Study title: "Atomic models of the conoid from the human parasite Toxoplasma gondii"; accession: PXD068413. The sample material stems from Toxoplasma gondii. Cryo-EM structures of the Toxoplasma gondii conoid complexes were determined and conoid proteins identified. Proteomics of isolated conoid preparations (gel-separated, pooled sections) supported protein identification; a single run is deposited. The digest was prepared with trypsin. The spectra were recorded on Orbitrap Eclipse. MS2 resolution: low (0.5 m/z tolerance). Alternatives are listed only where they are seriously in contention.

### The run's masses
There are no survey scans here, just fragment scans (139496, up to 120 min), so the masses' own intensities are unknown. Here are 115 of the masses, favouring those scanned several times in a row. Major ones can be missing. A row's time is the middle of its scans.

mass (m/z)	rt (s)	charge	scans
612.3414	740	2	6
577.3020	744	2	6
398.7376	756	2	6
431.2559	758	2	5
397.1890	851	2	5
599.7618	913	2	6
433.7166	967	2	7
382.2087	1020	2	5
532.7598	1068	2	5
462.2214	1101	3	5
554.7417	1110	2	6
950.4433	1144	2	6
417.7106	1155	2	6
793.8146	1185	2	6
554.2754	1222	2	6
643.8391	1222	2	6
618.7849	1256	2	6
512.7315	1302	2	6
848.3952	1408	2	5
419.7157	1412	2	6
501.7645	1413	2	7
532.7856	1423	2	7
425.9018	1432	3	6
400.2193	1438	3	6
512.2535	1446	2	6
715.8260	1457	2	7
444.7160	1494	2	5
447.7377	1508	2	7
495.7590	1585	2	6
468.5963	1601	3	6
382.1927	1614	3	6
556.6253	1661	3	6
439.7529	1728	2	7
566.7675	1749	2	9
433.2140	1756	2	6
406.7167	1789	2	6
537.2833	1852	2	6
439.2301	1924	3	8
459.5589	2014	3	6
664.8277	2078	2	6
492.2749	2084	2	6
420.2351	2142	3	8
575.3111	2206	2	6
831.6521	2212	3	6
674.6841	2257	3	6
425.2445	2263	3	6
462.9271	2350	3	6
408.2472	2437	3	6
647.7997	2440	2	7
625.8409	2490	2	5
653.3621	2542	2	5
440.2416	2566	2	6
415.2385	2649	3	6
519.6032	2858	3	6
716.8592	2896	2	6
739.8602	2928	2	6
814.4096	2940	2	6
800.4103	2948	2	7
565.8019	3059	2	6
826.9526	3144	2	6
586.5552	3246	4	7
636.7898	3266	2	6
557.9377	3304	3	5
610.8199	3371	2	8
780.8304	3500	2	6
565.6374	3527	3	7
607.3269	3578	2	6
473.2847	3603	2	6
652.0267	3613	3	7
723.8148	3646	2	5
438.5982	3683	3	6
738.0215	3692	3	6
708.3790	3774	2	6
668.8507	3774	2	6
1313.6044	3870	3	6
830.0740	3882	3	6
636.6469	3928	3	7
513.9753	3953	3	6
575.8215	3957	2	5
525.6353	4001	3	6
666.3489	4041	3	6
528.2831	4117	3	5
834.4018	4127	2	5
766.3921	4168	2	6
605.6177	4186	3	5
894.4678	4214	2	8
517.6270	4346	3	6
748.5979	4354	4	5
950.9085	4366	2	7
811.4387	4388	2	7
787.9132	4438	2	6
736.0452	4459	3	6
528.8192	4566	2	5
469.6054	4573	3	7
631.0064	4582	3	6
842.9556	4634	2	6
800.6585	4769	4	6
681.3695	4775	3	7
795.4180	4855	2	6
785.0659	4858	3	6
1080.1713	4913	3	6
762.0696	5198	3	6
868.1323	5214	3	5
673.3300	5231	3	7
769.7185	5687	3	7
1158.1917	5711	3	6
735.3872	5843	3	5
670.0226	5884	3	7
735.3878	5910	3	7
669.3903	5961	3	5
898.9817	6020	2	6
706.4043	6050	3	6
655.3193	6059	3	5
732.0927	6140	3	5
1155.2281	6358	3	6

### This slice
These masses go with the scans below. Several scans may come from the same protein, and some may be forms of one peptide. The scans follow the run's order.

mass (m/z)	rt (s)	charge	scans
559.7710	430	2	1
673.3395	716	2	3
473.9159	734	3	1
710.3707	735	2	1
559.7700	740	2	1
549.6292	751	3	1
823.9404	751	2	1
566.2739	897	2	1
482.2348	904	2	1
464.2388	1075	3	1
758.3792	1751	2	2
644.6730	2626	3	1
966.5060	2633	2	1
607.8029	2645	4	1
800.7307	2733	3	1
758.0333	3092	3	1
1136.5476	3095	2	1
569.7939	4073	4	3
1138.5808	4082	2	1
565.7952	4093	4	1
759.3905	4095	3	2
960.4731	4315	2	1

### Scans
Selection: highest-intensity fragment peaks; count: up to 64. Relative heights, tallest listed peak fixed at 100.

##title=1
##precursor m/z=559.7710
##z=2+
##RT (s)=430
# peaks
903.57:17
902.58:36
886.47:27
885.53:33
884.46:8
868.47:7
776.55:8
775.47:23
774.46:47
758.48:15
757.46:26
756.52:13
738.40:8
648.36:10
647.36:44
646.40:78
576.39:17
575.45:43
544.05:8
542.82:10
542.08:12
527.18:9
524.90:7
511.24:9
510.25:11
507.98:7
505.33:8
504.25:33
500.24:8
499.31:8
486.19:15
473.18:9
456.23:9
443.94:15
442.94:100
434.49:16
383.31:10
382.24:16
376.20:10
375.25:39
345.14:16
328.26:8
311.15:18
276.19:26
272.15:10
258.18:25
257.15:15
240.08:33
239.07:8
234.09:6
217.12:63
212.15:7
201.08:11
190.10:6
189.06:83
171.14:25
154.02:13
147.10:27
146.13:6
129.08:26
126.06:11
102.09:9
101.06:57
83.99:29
Call: SEQQAAEVEK (very strong)
From: Uncharacterized protein (TGRH88_031650, A0A7J6KA61)
What each peak is: 129.08: y1-H2O, 147.10: y1, 189.06: a2, 217.12: b2, 258.18: y2-H2O, 276.19: y2, 345.14: b3, 375.25: y3, 376.20: y3 isotope, 456.23: b4-NH3, 473.18: b4, 504.25: y4, 505.33: y4 isotope, 527.18: b5-NH3, 575.45: y5, 576.39: y5 isotope, 646.40: y6, 774.46: y7, 775.47: y7 isotope, 884.46: y8-H2O, 902.58: y8, 903.57: y8 isotope

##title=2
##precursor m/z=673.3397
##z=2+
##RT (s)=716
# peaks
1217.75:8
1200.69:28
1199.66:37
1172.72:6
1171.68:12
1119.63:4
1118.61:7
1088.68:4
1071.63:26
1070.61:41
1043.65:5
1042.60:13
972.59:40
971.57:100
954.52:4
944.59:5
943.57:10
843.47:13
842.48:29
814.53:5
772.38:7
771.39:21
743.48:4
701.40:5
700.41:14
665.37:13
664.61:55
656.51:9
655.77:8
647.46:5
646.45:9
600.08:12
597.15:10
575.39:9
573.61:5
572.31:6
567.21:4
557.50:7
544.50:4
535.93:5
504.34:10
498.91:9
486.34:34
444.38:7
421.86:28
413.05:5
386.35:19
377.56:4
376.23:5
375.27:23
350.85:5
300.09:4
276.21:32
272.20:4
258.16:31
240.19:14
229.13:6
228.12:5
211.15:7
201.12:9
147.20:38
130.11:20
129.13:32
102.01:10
Relative to scan 1, this peptide measures about 227.14 Da heavier. Recurring here: that scan's y1, y2, y3, y4, y5 and y6. Shifted by that mass: that scan's b2 to 444.38 (b4 here), b3 to 572.31 (b5 here), b4 to 700.41 (b6 here).
Call: ARSEQQAAEVEK (very strong)
From: Uncharacterized protein (TGRH88_031650, A0A7J6KA61)
What each peak is: 129.13: y1-H2O, 147.20: y1, 211.15: b2-NH3, 228.12: b2, 258.16: y2-H2O, 276.21: y2, 350.85: b6 2+, 375.27: y3, 376.23: y3 isotope, 386.35: b7 2+, 421.86: b8 2+, 444.38: b4, 486.34: b9 2+ or y4-H2O, 504.34: y4, 535.93: b10 2+, 544.50: a5, 557.50: y5-H2O, 572.31: b5, 575.39: y5, 646.45: y6, 647.46: y6 isotope, 664.61: prec-H2O 2+, 700.41: b6, 701.40: b6 isotope, 743.48: a7, 771.39: b7, 772.38: b7 isotope, 814.53: a8, 842.48: b8, 843.47: b8 isotope, 943.57: a9, 954.52: b9-NH3, 971.57: b9, 972.59: b9 isotope, 1042.60: a10, 1070.61: b10, 1071.63: b10 isotope, 1118.61: y10, 1119.63: y10 isotope, 1171.68: a11, 1199.66: b11, 1200.69: b11 isotope

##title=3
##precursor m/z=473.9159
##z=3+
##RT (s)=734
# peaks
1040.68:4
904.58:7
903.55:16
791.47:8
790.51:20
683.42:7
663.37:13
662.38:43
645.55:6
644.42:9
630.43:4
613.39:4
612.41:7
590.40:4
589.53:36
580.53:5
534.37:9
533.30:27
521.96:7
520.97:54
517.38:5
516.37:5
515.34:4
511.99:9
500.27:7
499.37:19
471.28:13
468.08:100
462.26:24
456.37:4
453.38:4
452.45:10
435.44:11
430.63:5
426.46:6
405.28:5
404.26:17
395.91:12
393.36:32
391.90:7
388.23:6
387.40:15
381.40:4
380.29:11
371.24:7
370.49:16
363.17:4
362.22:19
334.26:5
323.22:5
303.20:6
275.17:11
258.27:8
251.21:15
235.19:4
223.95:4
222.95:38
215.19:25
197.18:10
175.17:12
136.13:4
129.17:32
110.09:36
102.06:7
Call: EIHHLKEETQR (very strong)
From: Uncharacterized protein (TGRH88_031650, A0A7J6KA61)
What each peak is: 102.06: a1, 110.09: H immonium, 175.17: y1, 215.19: a2, 303.20: y2, 362.22: b3-H2O, 363.17: b3-H2O isotope, 380.29: b3, 393.36: y9 3+, 395.91: y6 2+, 404.26: y3, 405.28: y3 isotope, 435.44: b7-H2O 2+, 452.45: y7 2+, 468.08: prec-H2O 3+, 499.37: b4-H2O, 500.27: b4-H2O isotope, 511.99: y8-H2O 2+, 515.34: y4-H2O, 516.37: y4-NH3, 517.38: b4, 520.97: y8 2+, 533.30: y4, 534.37: y4 isotope, 589.53: y9 2+, 612.41: b5-H2O, 613.39: b5-H2O isotope, 630.43: b5, 662.38: y5, 663.37: y5 isotope, 790.51: y6, 791.47: y6 isotope, 903.55: y7, 904.58: y7 isotope, 1040.68: y8

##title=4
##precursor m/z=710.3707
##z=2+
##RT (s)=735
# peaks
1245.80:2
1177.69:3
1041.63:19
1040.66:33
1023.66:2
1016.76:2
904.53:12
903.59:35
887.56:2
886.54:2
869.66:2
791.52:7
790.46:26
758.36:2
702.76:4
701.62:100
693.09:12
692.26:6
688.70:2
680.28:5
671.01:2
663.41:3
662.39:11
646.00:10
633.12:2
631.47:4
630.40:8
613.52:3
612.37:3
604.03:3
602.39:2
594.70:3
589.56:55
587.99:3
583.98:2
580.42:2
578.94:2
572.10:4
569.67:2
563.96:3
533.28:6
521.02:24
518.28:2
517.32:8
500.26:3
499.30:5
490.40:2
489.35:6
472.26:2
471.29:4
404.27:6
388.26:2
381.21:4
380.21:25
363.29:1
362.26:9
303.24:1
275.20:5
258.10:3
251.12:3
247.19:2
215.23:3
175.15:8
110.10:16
The same neutral mass as scan 3, in a different charge state and at about the same time. The peaks in common include that scan's y3, y4, y5, y6, y7, y8, y8 2+ and y9 2+.
Call: EIHHLKEETQR (very strong)
From: Uncharacterized protein (TGRH88_031650, A0A7J6KA61)
What each peak is: 110.10: H immonium, 175.15: y1, 215.23: a2, 303.24: y2, 362.26: b3-H2O, 363.29: b3-H2O isotope, 380.21: b3, 381.21: b3 isotope, 404.27: y3, 489.35: a4, 499.30: b4-H2O, 517.32: b4, 518.28: b4 isotope, 521.02: y8 2+, 533.28: y4, 589.56: y9 2+, 612.37: b5-H2O, 630.40: b5, 646.00: y10 2+, 662.39: y5, 663.41: y5 isotope, 701.62: prec-H2O 2+, 790.46: y6, 791.52: y6 isotope, 887.56: b7, 903.59: y7, 904.53: y7 isotope, 1040.66: y8, 1041.63: y8 isotope, 1177.69: y9

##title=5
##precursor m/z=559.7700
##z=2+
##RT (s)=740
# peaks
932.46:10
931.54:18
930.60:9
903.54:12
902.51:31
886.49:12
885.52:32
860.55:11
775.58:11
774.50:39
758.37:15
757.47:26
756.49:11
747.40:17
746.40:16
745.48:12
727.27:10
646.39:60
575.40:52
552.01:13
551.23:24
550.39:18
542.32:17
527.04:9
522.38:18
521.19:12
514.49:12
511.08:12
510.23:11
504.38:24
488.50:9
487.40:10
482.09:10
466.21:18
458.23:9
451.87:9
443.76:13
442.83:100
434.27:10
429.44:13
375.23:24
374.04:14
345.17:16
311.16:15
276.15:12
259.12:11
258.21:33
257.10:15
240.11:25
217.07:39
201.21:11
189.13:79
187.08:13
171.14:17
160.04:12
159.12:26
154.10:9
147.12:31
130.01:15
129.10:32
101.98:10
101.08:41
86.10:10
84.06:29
Same precursor as scan 1, but 5 min later. Recurring here: scan 1's y1, y2, y3, y4, y5, y6, y7 and y8.
Call: SEQQAAEVEK (very strong)
From: Uncharacterized protein (TGRH88_031650, A0A7J6KA61)
What each peak is: 129.10: y1-H2O, 147.12: y1, 189.13: a2, 217.07: b2, 258.21: y2-H2O, 276.15: y2, 345.17: b3, 375.23: y3, 451.87: y8 2+, 504.38: y4, 575.40: y5, 646.39: y6, 774.50: y7, 775.58: y7 isotope, 885.52: y8-NH3, 886.49: y8-NH3 isotope, 902.51: y8, 903.54: y8 isotope

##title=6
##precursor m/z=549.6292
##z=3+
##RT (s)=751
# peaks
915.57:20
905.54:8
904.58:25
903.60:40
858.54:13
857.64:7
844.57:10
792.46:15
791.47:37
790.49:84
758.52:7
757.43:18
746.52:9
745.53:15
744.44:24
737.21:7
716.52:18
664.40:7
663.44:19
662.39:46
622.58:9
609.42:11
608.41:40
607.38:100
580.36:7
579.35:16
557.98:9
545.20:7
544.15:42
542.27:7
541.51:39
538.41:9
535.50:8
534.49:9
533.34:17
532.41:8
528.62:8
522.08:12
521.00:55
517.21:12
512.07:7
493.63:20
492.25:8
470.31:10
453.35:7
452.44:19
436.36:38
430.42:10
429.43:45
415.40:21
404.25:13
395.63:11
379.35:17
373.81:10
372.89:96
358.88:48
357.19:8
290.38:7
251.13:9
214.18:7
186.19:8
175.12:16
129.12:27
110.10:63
Against scan 4, the neutral mass is about 227.14 Da heavier. The peaks in common include scan 4's y1, y3, y4, y5, y6, y7 and y8 2+. Moved by the same mass: scan 4's b3 to 607.38 (b5 here), b4 to 744.44 (b6 here), b5 to 857.64 (b7 here).
Call: AREIHHLKEETQR (very strong)
From: Uncharacterized protein (TGRH88_031650, A0A7J6KA61)
What each peak is: 110.10: H immonium, 175.12: y1, 357.19: b3, 372.89: b6 2+, 395.63: y6 2+, 404.25: y3, 429.43: b7 2+, 452.44: y7 2+, 470.31: b4, 493.63: b8 2+, 512.07: y8-H2O 2+, 521.00: y8 2+, 533.34: y4, 557.98: b9 2+, 607.38: b5, 608.41: b5 isotope, 622.58: b10 2+, 662.39: y5, 663.44: y5 isotope, 737.21: b12 2+, 744.44: b6, 745.53: b6 isotope, 790.49: y6, 791.47: y6 isotope, 857.64: b7, 903.60: y7, 904.58: y7 isotope

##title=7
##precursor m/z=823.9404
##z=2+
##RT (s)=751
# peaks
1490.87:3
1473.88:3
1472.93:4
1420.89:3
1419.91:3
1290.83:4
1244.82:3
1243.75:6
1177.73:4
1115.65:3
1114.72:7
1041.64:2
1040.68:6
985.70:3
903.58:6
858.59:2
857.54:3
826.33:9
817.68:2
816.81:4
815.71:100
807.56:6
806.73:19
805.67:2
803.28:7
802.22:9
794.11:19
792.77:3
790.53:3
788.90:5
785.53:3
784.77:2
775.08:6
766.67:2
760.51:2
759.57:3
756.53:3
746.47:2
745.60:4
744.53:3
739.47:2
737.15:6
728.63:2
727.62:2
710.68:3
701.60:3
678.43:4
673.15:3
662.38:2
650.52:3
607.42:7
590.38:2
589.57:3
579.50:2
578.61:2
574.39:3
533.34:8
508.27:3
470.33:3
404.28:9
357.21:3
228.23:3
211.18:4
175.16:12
The same neutral mass as scan 6, in a different charge state and at about the same time. Shared peaks include scan 6's b6, b7, y1, y3, y4, y5, y6 and y7.
Call: AREIHHLKEETQR (very strong)
From: Uncharacterized protein (TGRH88_031650, A0A7J6KA61)
What each peak is: 175.16: y1, 211.18: b2-NH3, 228.23: b2, 357.21: b3, 404.28: y3, 470.33: b4, 533.34: y4, 579.50: a5, 607.42: b5, 662.38: y5, 744.53: b6, 790.53: y6, 857.54: b7, 858.59: b7 isotope, 903.58: y7, 985.70: b8, 1040.68: y8, 1041.64: y8 isotope, 1114.72: b9, 1115.65: b9 isotope, 1177.73: y9, 1243.75: b10, 1244.82: b10 isotope, 1290.83: y10, 1419.91: y11, 1420.89: y11 isotope, 1472.93: b12, 1473.88: b12 isotope

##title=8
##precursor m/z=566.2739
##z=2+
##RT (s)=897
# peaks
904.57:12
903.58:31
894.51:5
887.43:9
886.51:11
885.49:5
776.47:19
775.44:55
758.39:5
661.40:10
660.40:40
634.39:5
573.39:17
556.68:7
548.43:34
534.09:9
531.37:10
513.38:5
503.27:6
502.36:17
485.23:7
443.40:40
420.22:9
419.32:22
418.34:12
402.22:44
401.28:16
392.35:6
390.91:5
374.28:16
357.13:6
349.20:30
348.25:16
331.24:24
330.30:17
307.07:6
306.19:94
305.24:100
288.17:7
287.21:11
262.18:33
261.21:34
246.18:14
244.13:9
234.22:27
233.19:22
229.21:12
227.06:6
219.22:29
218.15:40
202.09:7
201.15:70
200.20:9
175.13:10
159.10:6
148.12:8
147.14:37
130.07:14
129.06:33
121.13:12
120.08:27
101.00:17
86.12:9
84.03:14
Call: DIQDSAQQAR (very strong)
From: Uncharacterized protein (TGRH88_031650, A0A7J6KA61)
What each peak is: 86.12: L/I immonium, 175.13: y1, 201.15: a2, 229.21: b2, 246.18: y2, 287.21: y5 2+, 374.28: y3, 485.23: y4-NH3, 502.36: y4, 503.27: y4 isotope, 573.39: y5, 660.40: y6, 661.40: y6 isotope, 775.44: y7, 776.47: y7 isotope, 885.49: y8-H2O, 886.51: b8, 903.58: y8, 904.57: y8 isotope

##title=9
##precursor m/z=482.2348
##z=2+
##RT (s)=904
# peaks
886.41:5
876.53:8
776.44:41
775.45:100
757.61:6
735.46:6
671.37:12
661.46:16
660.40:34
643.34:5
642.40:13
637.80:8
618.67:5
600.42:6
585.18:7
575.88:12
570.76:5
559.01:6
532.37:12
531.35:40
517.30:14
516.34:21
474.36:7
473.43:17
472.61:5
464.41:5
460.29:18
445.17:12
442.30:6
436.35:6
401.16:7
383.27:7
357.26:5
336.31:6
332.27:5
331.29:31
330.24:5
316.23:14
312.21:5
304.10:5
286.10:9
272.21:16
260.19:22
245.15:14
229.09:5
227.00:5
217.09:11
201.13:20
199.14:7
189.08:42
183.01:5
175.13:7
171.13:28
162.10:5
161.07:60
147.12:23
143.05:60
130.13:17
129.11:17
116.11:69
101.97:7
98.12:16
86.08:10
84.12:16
Call: STDEAEALK (very strong)
From: Uncharacterized protein (TGRH88_031650, A0A7J6KA61)
What each peak is: 86.08: L/I immonium, 129.11: y1-H2O, 147.12: y1, 161.07: a2, 171.13: b2-H2O, 189.08: b2, 260.19: y2, 286.10: b3-H2O, 304.10: b3, 331.29: y3, 442.30: y4-H2O, 460.29: y4, 473.43: prec-H2O 2+, 531.35: y5, 532.37: y5 isotope, 642.40: y6-H2O, 660.40: y6, 661.46: y6 isotope, 775.45: y7, 776.44: y7 isotope, 876.53: y8

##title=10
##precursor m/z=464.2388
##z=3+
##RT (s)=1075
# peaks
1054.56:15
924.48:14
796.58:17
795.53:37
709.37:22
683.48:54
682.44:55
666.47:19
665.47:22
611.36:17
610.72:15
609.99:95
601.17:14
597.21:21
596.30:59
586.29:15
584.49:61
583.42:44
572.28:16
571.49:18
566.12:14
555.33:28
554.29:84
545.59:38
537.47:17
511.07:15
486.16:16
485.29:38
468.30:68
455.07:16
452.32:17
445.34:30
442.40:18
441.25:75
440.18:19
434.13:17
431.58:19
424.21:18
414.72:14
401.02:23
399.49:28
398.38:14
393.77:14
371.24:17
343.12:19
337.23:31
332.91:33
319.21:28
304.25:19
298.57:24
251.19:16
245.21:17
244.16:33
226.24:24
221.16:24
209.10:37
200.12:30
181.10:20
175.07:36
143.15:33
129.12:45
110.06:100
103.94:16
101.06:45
Call: HAQMQLQLHER (very strong)
From: Uncharacterized protein (TGRH88_031650, A0A7J6KA61)
What each peak is: 103.94: M immonium, 110.06: H immonium, 175.07: y1, 181.10: a2, 209.10: b2, 221.16: y3 2+, 298.57: b5 2+, 304.25: y2, 319.21: b3-H2O, 337.23: b3, 398.38: y6 2+, 424.21: y3-NH3, 441.25: y3, 442.40: y3 isotope, 468.30: b4, 554.29: y4, 555.33: y4 isotope, 596.30: b5, 597.21: b5 isotope, 682.44: y5, 709.37: b6, 795.53: y6, 796.58: y6 isotope, 1054.56: y8

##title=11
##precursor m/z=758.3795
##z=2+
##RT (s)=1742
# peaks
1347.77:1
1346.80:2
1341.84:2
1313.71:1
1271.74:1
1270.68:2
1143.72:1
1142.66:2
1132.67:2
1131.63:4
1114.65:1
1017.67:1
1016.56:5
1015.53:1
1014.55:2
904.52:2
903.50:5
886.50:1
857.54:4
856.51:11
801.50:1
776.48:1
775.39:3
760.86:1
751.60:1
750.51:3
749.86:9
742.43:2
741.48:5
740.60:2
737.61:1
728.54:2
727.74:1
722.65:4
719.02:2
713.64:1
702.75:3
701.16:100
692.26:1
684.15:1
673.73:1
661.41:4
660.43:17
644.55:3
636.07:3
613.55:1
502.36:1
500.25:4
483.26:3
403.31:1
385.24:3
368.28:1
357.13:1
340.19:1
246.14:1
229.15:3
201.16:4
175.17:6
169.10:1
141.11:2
Compared with scan 8, this peptide measures about 384.21 Da heavier. The peaks in common include that scan's y1, y4, y6, y7 and y8.
Call: DIRDIQDSAQQAR (very strong)
From: Uncharacterized protein (TGRH88_031650, A0A7J6KA61)
What each peak is: 175.17: y1, 201.16: a2, 385.24: b3, 483.26: b4-NH3, 500.25: b4, 502.36: y4, 644.55: y11 2+, 660.43: y6, 661.41: y6 isotope, 701.16: y12 2+, 741.48: b6, 742.43: b6 isotope, 775.39: y7, 776.48: y7 isotope, 856.51: b7, 857.54: b7 isotope, 903.50: y8, 904.52: y8 isotope, 1014.55: b9, 1015.53: b9 isotope, 1016.56: y9, 1017.67: y9 isotope, 1131.63: y10, 1132.67: y10 isotope, 1142.66: b10, 1143.72: b10 isotope

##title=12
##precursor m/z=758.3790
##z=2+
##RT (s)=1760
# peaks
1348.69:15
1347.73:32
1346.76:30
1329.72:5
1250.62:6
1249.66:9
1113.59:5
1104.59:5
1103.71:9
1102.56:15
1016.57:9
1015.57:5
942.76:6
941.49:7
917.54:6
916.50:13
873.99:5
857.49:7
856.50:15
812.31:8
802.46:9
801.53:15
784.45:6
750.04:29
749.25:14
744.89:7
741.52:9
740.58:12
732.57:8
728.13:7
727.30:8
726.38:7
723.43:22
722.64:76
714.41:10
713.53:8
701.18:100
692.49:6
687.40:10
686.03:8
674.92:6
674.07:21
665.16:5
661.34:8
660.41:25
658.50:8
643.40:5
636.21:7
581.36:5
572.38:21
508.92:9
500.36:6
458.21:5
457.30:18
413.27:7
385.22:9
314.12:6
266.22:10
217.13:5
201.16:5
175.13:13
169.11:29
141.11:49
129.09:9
The same precursor as scan 11 and at about the same time. Shared peaks include scan 11's b3, b4, b7, y1, y6, y9 and y12 2+.
Call: DIRDIQDSAQQAR (very strong)
From: Uncharacterized protein (TGRH88_031650, A0A7J6KA61)
What each peak is: 175.13: y1, 201.16: a2, 385.22: b3, 500.36: b4, 508.92: y9 2+, 643.40: y6-NH3, 660.41: y6, 661.34: y6 isotope, 701.18: y12 2+, 749.25: prec-H2O 2+, 856.50: b7, 857.49: b7 isotope, 1016.57: y9, 1113.59: y10-H2O

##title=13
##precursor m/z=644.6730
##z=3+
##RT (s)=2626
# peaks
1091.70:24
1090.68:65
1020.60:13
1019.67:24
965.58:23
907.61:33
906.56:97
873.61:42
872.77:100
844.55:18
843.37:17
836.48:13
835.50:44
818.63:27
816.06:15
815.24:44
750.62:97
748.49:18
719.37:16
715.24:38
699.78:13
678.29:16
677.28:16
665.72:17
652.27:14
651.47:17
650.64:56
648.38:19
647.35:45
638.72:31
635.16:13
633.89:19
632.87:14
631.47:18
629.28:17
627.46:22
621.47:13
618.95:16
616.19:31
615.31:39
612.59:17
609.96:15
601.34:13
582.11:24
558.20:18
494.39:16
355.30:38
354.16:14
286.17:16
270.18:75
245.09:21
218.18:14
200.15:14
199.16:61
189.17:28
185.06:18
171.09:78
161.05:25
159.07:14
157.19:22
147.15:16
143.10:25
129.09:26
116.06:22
Call: STDEAEALKGRVESLQAK (very strong)
From: Uncharacterized protein (TGRH88_031650, A0A7J6KA61)
What each peak is: 129.09: y1-H2O, 147.15: y1, 161.05: a2, 171.09: b2-H2O, 189.17: b2, 218.18: y2, 286.17: b3-H2O, 494.39: y9 2+, 558.20: y10 2+, 582.11: y16 3+, 615.31: y11 2+ or b6-H2O, 629.28: b12 2+, 638.72: prec-H2O 3+, 650.64: y12 2+, 715.24: y13 2+, 750.62: y14 2+, 815.24: y15 2+, 872.77: y16 2+

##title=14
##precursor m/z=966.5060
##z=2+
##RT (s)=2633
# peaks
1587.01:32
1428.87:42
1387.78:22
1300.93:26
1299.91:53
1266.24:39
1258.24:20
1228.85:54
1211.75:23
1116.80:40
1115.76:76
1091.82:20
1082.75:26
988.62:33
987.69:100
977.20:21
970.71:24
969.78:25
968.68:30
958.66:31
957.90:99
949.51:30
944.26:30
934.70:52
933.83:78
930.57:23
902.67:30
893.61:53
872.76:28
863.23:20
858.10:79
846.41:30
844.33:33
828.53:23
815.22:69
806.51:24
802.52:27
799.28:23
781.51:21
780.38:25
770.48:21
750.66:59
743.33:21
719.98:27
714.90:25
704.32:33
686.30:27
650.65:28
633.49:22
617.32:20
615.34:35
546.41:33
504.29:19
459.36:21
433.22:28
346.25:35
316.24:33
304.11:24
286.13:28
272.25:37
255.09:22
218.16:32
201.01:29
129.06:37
Same neutral mass as scan 13, in a different charge state and at about the same time. The peaks in common include that scan's y2, y12 2+, y13 2+, y14 2+, y15 2+ and y16 2+.
Call: STDEAEALKGRVESLQAK (very strong)
From: Uncharacterized protein (TGRH88_031650, A0A7J6KA61)
What each peak is: 218.16: y2, 286.13: b3-H2O, 304.11: b3, 346.25: y3, 433.22: b4, 459.36: y4, 504.29: b5, 546.41: y5, 615.34: b6-H2O, 633.49: b6, 650.65: y12 2+, 686.30: b7-H2O, 704.32: b7, 714.90: y13 2+, 750.66: y14 2+, 815.22: y15 2+, 858.10: b16 2+, 872.76: y16 2+, 893.61: b17 2+, 930.57: y8, 957.90: prec-H2O 2+, 987.69: y9, 988.62: y9 isotope, 1115.76: y10, 1116.80: y10 isotope, 1211.75: y11-NH3, 1228.85: y11, 1299.91: y12, 1300.93: y12 isotope, 1428.87: y13, 1587.01: b15

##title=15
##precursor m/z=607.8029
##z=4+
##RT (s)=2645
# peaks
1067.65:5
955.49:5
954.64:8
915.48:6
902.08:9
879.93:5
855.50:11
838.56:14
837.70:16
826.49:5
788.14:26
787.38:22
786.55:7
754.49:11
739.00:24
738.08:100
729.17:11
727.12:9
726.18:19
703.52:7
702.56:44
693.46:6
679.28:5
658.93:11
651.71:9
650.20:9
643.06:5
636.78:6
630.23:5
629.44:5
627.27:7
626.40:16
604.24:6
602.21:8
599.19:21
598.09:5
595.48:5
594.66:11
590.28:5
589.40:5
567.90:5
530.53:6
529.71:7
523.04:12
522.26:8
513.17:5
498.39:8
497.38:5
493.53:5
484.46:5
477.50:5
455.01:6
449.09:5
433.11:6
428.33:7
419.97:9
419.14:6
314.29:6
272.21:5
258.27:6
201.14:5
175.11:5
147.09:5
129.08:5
Call: IRDLQQTVASEESQGEYYRR (very strong)
From: Uncharacterized protein (TGRH88_031650, A0A7J6KA61)
What each peak is: 175.11: y1, 428.33: b7 2+, 498.39: b4, 594.66: y9 2+, 626.40: b5, 627.27: b5 isotope, 658.93: y10 2+, 702.56: y11 2+, 738.08: y12 2+, 754.49: b6, 786.55: y5, 787.38: y13 2+, 826.49: y6-NH3, 855.50: b7, 902.08: y15 2+, 954.64: b8, 955.49: b8 isotope

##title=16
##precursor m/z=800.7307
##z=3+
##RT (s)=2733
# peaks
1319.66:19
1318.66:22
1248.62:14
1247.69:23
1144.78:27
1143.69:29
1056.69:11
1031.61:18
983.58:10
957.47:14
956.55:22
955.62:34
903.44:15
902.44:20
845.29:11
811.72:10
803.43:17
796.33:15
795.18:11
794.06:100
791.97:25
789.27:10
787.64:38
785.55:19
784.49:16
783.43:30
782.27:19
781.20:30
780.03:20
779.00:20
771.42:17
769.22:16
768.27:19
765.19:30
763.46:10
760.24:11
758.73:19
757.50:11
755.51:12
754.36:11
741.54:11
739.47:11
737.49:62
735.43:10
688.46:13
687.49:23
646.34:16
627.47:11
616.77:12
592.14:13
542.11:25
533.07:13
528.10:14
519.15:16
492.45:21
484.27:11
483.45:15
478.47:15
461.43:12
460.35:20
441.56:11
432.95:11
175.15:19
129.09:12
Call: KIRDLQQTVASEESQGEYYR (strong)
From: Uncharacterized protein (TGRH88_031650, A0A7J6KA61)
What each peak is: 175.15: y1, 492.45: b8 2+, 542.11: b9 2+, 687.49: y5, 737.49: b6-NH3, 754.36: b6, 760.24: y13 2+, 902.44: y7, 903.44: y7 isotope, 955.62: a8, 983.58: b8, 1031.61: y8, 1247.69: y10, 1248.62: y10 isotope, 1318.66: y11, 1319.66: y11 isotope

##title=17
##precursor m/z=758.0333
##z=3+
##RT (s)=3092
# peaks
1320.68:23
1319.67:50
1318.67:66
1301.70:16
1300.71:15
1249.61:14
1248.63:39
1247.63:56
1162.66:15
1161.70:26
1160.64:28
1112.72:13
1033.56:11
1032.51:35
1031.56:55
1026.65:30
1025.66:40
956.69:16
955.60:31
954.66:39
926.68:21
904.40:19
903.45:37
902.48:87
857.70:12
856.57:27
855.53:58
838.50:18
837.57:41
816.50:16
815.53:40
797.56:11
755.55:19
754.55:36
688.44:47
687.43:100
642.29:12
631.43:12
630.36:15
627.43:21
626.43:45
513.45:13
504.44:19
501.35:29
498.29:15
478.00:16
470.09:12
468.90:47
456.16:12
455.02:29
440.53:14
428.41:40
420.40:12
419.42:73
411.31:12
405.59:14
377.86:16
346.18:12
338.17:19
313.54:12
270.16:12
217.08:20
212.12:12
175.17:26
Against scan 16, the neutral mass is about 128.09 Da lighter. Shared peaks include that scan's y1, y5, y7, y8, y10 and y11. Shifted by that mass, divided by the ion's charge: scan 16's b6 to 626.43 (b5 here), b8 to 855.53 (b7 here), b8 2+ to 428.41 (b7 2+ here), b9 2+ to 478.00 (b8 2+ here).
Call: IRDLQQTVASEESQGEYYR (very strong)
From: Uncharacterized protein (TGRH88_031650, A0A7J6KA61)
What each peak is: 175.17: y1, 270.16: b2, 338.17: y2, 377.86: b6 2+, 428.41: b7 2+, 478.00: b8 2+, 498.29: b4, 501.35: y3, 504.44: b9-H2O 2+, 513.45: b9 2+, 626.43: b5, 627.43: b5 isotope, 630.36: y4, 687.43: y5, 688.44: y5 isotope, 754.55: b6, 755.55: b6 isotope, 797.56: y6-H2O, 815.53: y6, 816.50: y6 isotope, 837.57: b7-H2O, 838.50: b7-H2O isotope, 855.53: b7, 856.57: b7 isotope, 902.48: y7, 903.45: y7 isotope, 926.68: a8, 954.66: b8, 1025.66: b9, 1026.65: b9 isotope, 1031.56: y8, 1032.51: y8 isotope, 1112.72: b10, 1160.64: y9, 1161.70: y9 isotope, 1247.63: y10, 1248.63: y10 isotope, 1318.67: y11, 1319.67: y11 isotope

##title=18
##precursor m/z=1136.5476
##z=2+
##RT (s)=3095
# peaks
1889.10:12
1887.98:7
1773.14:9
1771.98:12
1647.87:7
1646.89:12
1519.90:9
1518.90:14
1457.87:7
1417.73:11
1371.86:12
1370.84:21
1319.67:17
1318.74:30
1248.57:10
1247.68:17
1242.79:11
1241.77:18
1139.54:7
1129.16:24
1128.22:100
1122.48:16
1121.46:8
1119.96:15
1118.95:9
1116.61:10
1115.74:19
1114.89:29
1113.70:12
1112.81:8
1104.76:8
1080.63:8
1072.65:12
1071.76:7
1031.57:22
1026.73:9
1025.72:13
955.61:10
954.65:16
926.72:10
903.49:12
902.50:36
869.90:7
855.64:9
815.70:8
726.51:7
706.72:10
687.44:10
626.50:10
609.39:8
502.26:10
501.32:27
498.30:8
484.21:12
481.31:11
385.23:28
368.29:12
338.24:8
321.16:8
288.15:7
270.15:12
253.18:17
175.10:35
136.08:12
Same neutral mass as scan 17, in a different charge state and at about the same time. Recurring here: scan 17's y1, y2, y3, y5, y7, y8, y10 and y11.
Call: IRDLQQTVASEESQGEYYR (very strong)
From: Uncharacterized protein (TGRH88_031650, A0A7J6KA61)
What each peak is: 136.08: Y immonium, 175.10: y1, 253.18: b2-NH3, 338.24: y2, 368.29: b3-NH3, 385.23: b3, 481.31: b4-NH3, 498.30: b4, 501.32: y3, 502.26: y3 isotope, 609.39: b5-NH3, 626.50: b5, 687.44: y5, 726.51: a6, 855.64: b7, 902.50: y7, 903.49: y7 isotope, 926.72: a8, 954.65: b8, 955.61: b8 isotope, 1025.72: b9, 1026.73: b9 isotope, 1031.57: y8, 1112.81: b10, 1241.77: b11, 1242.79: b11 isotope, 1247.68: y10, 1248.57: y10 isotope, 1318.74: y11, 1319.67: y11 isotope, 1370.84: b12, 1371.86: b12 isotope, 1417.73: y12, 1457.87: b13, 1518.90: y13, 1519.90: y13 isotope, 1646.89: y14, 1647.87: y14 isotope, 1771.98: b16, 1773.14: b16 isotope, 1887.98: y16

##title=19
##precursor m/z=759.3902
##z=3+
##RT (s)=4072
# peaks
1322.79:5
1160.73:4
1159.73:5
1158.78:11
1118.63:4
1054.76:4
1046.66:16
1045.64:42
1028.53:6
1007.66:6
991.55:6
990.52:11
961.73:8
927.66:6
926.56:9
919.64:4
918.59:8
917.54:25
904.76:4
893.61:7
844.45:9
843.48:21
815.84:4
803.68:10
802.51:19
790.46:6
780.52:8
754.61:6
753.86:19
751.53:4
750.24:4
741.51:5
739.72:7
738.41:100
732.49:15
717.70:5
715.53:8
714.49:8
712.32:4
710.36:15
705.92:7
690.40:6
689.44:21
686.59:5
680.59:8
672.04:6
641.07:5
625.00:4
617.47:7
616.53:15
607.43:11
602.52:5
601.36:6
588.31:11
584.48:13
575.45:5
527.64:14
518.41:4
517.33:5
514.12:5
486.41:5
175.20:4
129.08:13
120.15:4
Call: VTRDELEM(ox)KLQDLTAENVR (very strong)
From: Uncharacterized protein (TGRH88_031650, A0A7J6KA61)
What each peak is: 175.20: y1, 517.33: y4, 588.31: y5, 601.36: b5, 607.43: b10-H2O 2+, 616.53: b10 2+, 680.59: b11 2+, 689.44: y6, 690.40: y6 isotope, 714.49: b6, 717.70: y12 2+, 802.51: y7, 803.68: y7 isotope, 843.48: b7, 844.45: b7 isotope, 917.54: y8, 918.59: y8 isotope, 990.52: b8, 991.55: b8 isotope, 1028.53: y9-NH3, 1045.64: y9, 1046.66: y9 isotope, 1118.63: b9, 1158.78: y10, 1159.73: y10 isotope

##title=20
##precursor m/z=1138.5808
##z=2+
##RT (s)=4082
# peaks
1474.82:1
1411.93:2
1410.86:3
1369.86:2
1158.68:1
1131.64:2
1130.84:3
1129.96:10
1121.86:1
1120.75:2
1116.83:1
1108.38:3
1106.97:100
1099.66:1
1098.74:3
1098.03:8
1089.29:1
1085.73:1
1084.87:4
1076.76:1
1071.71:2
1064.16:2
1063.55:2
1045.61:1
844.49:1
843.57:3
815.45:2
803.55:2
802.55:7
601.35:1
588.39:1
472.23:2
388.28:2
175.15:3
Same neutral mass as scan 19, at another charge and at about the same time. The peaks in common include scan 19's b5, b7, y1, y5 and y7.
Call: VTRDELEM(ox)KLQDLTAENVR (strong)
From: Uncharacterized protein (TGRH88_031650, A0A7J6KA61)
What each peak is: 175.15: y1, 388.28: y3, 588.39: y5, 601.35: b5, 802.55: y7, 803.55: y7 isotope, 843.57: b7, 844.49: b7 isotope, 1129.96: prec-H2O 2+, 1474.82: b12

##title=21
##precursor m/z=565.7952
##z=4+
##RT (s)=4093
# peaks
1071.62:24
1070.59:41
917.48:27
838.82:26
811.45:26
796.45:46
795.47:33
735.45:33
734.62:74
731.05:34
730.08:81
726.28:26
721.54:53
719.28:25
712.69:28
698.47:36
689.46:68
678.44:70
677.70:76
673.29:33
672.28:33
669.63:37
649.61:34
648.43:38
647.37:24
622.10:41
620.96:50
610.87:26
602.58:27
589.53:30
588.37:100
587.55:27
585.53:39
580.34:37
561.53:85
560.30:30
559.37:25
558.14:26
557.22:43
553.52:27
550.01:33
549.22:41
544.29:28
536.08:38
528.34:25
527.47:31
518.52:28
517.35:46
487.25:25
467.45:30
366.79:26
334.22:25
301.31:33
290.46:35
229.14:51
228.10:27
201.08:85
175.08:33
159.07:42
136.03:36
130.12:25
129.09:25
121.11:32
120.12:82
Against scan 19, the neutral mass is about 16.00 Da lighter. Recurring here: that scan's y1, y4, y5, y6 and y8. Shifted by that mass, divided by the ion's charge: that scan's b11 2+ to 672.28.
Call: VTRDELEMKLQDLTAENVR (very strong)
From: Uncharacterized protein (TGRH88_031650, A0A7J6KA61)
What each peak is: 175.08: y1, 201.08: b2, 301.31: b5 2+, 487.25: b12 3+, 517.35: y4, 561.53: prec-H2O 4+, 588.37: y5, 589.53: y5 isotope, 672.28: b11 2+, 689.46: y6, 730.08: b12 2+, 917.48: y8

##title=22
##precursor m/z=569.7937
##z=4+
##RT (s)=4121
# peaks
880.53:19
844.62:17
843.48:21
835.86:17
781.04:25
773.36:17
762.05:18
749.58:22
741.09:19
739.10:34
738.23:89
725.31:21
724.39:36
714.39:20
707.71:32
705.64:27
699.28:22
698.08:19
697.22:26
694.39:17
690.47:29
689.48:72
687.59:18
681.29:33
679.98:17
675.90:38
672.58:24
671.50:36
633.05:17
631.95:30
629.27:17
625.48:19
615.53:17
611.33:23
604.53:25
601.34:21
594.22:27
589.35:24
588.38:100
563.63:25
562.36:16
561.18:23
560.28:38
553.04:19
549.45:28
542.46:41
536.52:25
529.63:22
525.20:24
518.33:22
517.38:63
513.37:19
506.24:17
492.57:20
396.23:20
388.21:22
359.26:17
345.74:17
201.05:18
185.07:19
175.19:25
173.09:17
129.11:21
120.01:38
Same neutral mass as scan 20, at another charge. Recurring here: that scan's b5, b7, y1, y3 and y5.
Call: VTRDELEM(ox)KLQDLTAENVR (very strong)
From: Uncharacterized protein (TGRH88_031650, A0A7J6KA61)
What each peak is: 175.19: y1, 201.05: b2, 388.21: y3, 517.38: y4, 518.33: y4 isotope, 588.38: y5, 589.35: y5 isotope, 601.34: b5, 671.50: b11-H2O 2+ or y6-H2O, 689.48: y6, 690.47: y6 isotope, 714.39: b6, 738.23: b12 2+, 843.48: b7, 880.53: b15 2+

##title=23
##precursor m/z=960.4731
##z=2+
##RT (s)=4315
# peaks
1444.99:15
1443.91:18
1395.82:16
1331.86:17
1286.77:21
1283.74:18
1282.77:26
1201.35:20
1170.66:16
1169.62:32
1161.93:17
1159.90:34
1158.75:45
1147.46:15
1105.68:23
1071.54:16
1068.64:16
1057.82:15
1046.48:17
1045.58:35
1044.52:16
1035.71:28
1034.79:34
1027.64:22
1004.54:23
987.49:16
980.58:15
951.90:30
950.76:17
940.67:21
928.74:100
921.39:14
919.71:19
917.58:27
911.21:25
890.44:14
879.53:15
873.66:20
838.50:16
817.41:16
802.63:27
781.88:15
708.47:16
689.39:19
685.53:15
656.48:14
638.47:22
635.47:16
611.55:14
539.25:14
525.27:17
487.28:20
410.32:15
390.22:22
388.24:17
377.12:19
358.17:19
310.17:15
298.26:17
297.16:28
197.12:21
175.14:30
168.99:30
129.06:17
Against scan 22, the neutral mass is about 356.21 Da lighter. Shared peaks include scan 22's y1, y3 and y6. Shifted by that mass: that scan's b6 to 358.17 (b3 here), b7 to 487.28 (b4 here).
Call: DELEM(ox)KLQDLTAENVR (very strong)
From: Uncharacterized protein (TGRH88_031650, A0A7J6KA61)
What each peak is: 175.14: y1, 358.17: b3, 388.24: y3, 487.28: b4, 689.39: y6, 781.88: y13 2+, 802.63: y7, 838.50: y14 2+, 873.66: b15 2+, 917.58: y8, 951.90: prec-H2O 2+, 1045.58: y9, 1046.48: y9 isotope, 1158.75: y10, 1159.90: y10 isotope, 1286.77: y11

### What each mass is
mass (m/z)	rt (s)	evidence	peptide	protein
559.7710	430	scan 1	SEQQAAEVEK	Uncharacterized protein (A0A7J6KA61)
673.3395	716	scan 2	ARSEQQAAEVEK	Uncharacterized protein (A0A7J6KA61)
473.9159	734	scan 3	EIHHLKEETQR	Uncharacterized protein (A0A7J6KA61)
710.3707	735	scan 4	EIHHLKEETQR	Uncharacterized protein (A0A7J6KA61)
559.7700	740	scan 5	SEQQAAEVEK	Uncharacterized protein (A0A7J6KA61)
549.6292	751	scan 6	AREIHHLKEETQR	Uncharacterized protein (A0A7J6KA61)
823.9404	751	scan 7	AREIHHLKEETQR	Uncharacterized protein (A0A7J6KA61)
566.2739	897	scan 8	DIQDSAQQAR	Uncharacterized protein (A0A7J6KA61)
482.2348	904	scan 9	STDEAEALK	Uncharacterized protein (A0A7J6KA61)
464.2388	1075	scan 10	HAQMQLQLHER	Uncharacterized protein (A0A7J6KA61)
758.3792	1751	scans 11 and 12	DIRDIQDSAQQAR	Uncharacterized protein (A0A7J6KA61)
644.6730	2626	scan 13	STDEAEALKGRVESLQAK	Uncharacterized protein (A0A7J6KA61)
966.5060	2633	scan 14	STDEAEALKGRVESLQAK	Uncharacterized protein (A0A7J6KA61)
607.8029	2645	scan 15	IRDLQQTVASEESQGEYYRR	Uncharacterized protein (A0A7J6KA61)
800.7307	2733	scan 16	KIRDLQQTVASEESQGEYYR	Uncharacterized protein (A0A7J6KA61)
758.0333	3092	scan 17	IRDLQQTVASEESQGEYYR	Uncharacterized protein (A0A7J6KA61)
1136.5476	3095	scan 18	IRDLQQTVASEESQGEYYR	Uncharacterized protein (A0A7J6KA61)
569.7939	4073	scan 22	VTRDELEM(ox)KLQDLTAENVR	Uncharacterized protein (A0A7J6KA61)
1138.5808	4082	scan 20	VTRDELEM(ox)KLQDLTAENVR	Uncharacterized protein (A0A7J6KA61)
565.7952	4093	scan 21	VTRDELEMKLQDLTAENVR	Uncharacterized protein (A0A7J6KA61)
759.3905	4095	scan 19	VTRDELEM(ox)KLQDLTAENVR	Uncharacterized protein (A0A7J6KA61)
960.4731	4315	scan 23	DELEM(ox)KLQDLTAENVR	Uncharacterized protein (A0A7J6KA61)

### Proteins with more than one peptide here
- Scans 1, 2, 3, 4, 5, 6, 7, 8, 9, 10, 11, 12, 13, 14, 15, 16, 17, 18, 19, 20, 21, 22 and 23: 14 peptides of Uncharacterized protein (TGRH88_031650, A0A7J6KA61). These scans cover residues 188-206, 246-276, 294-306 and 314-357 of its 1232 residues.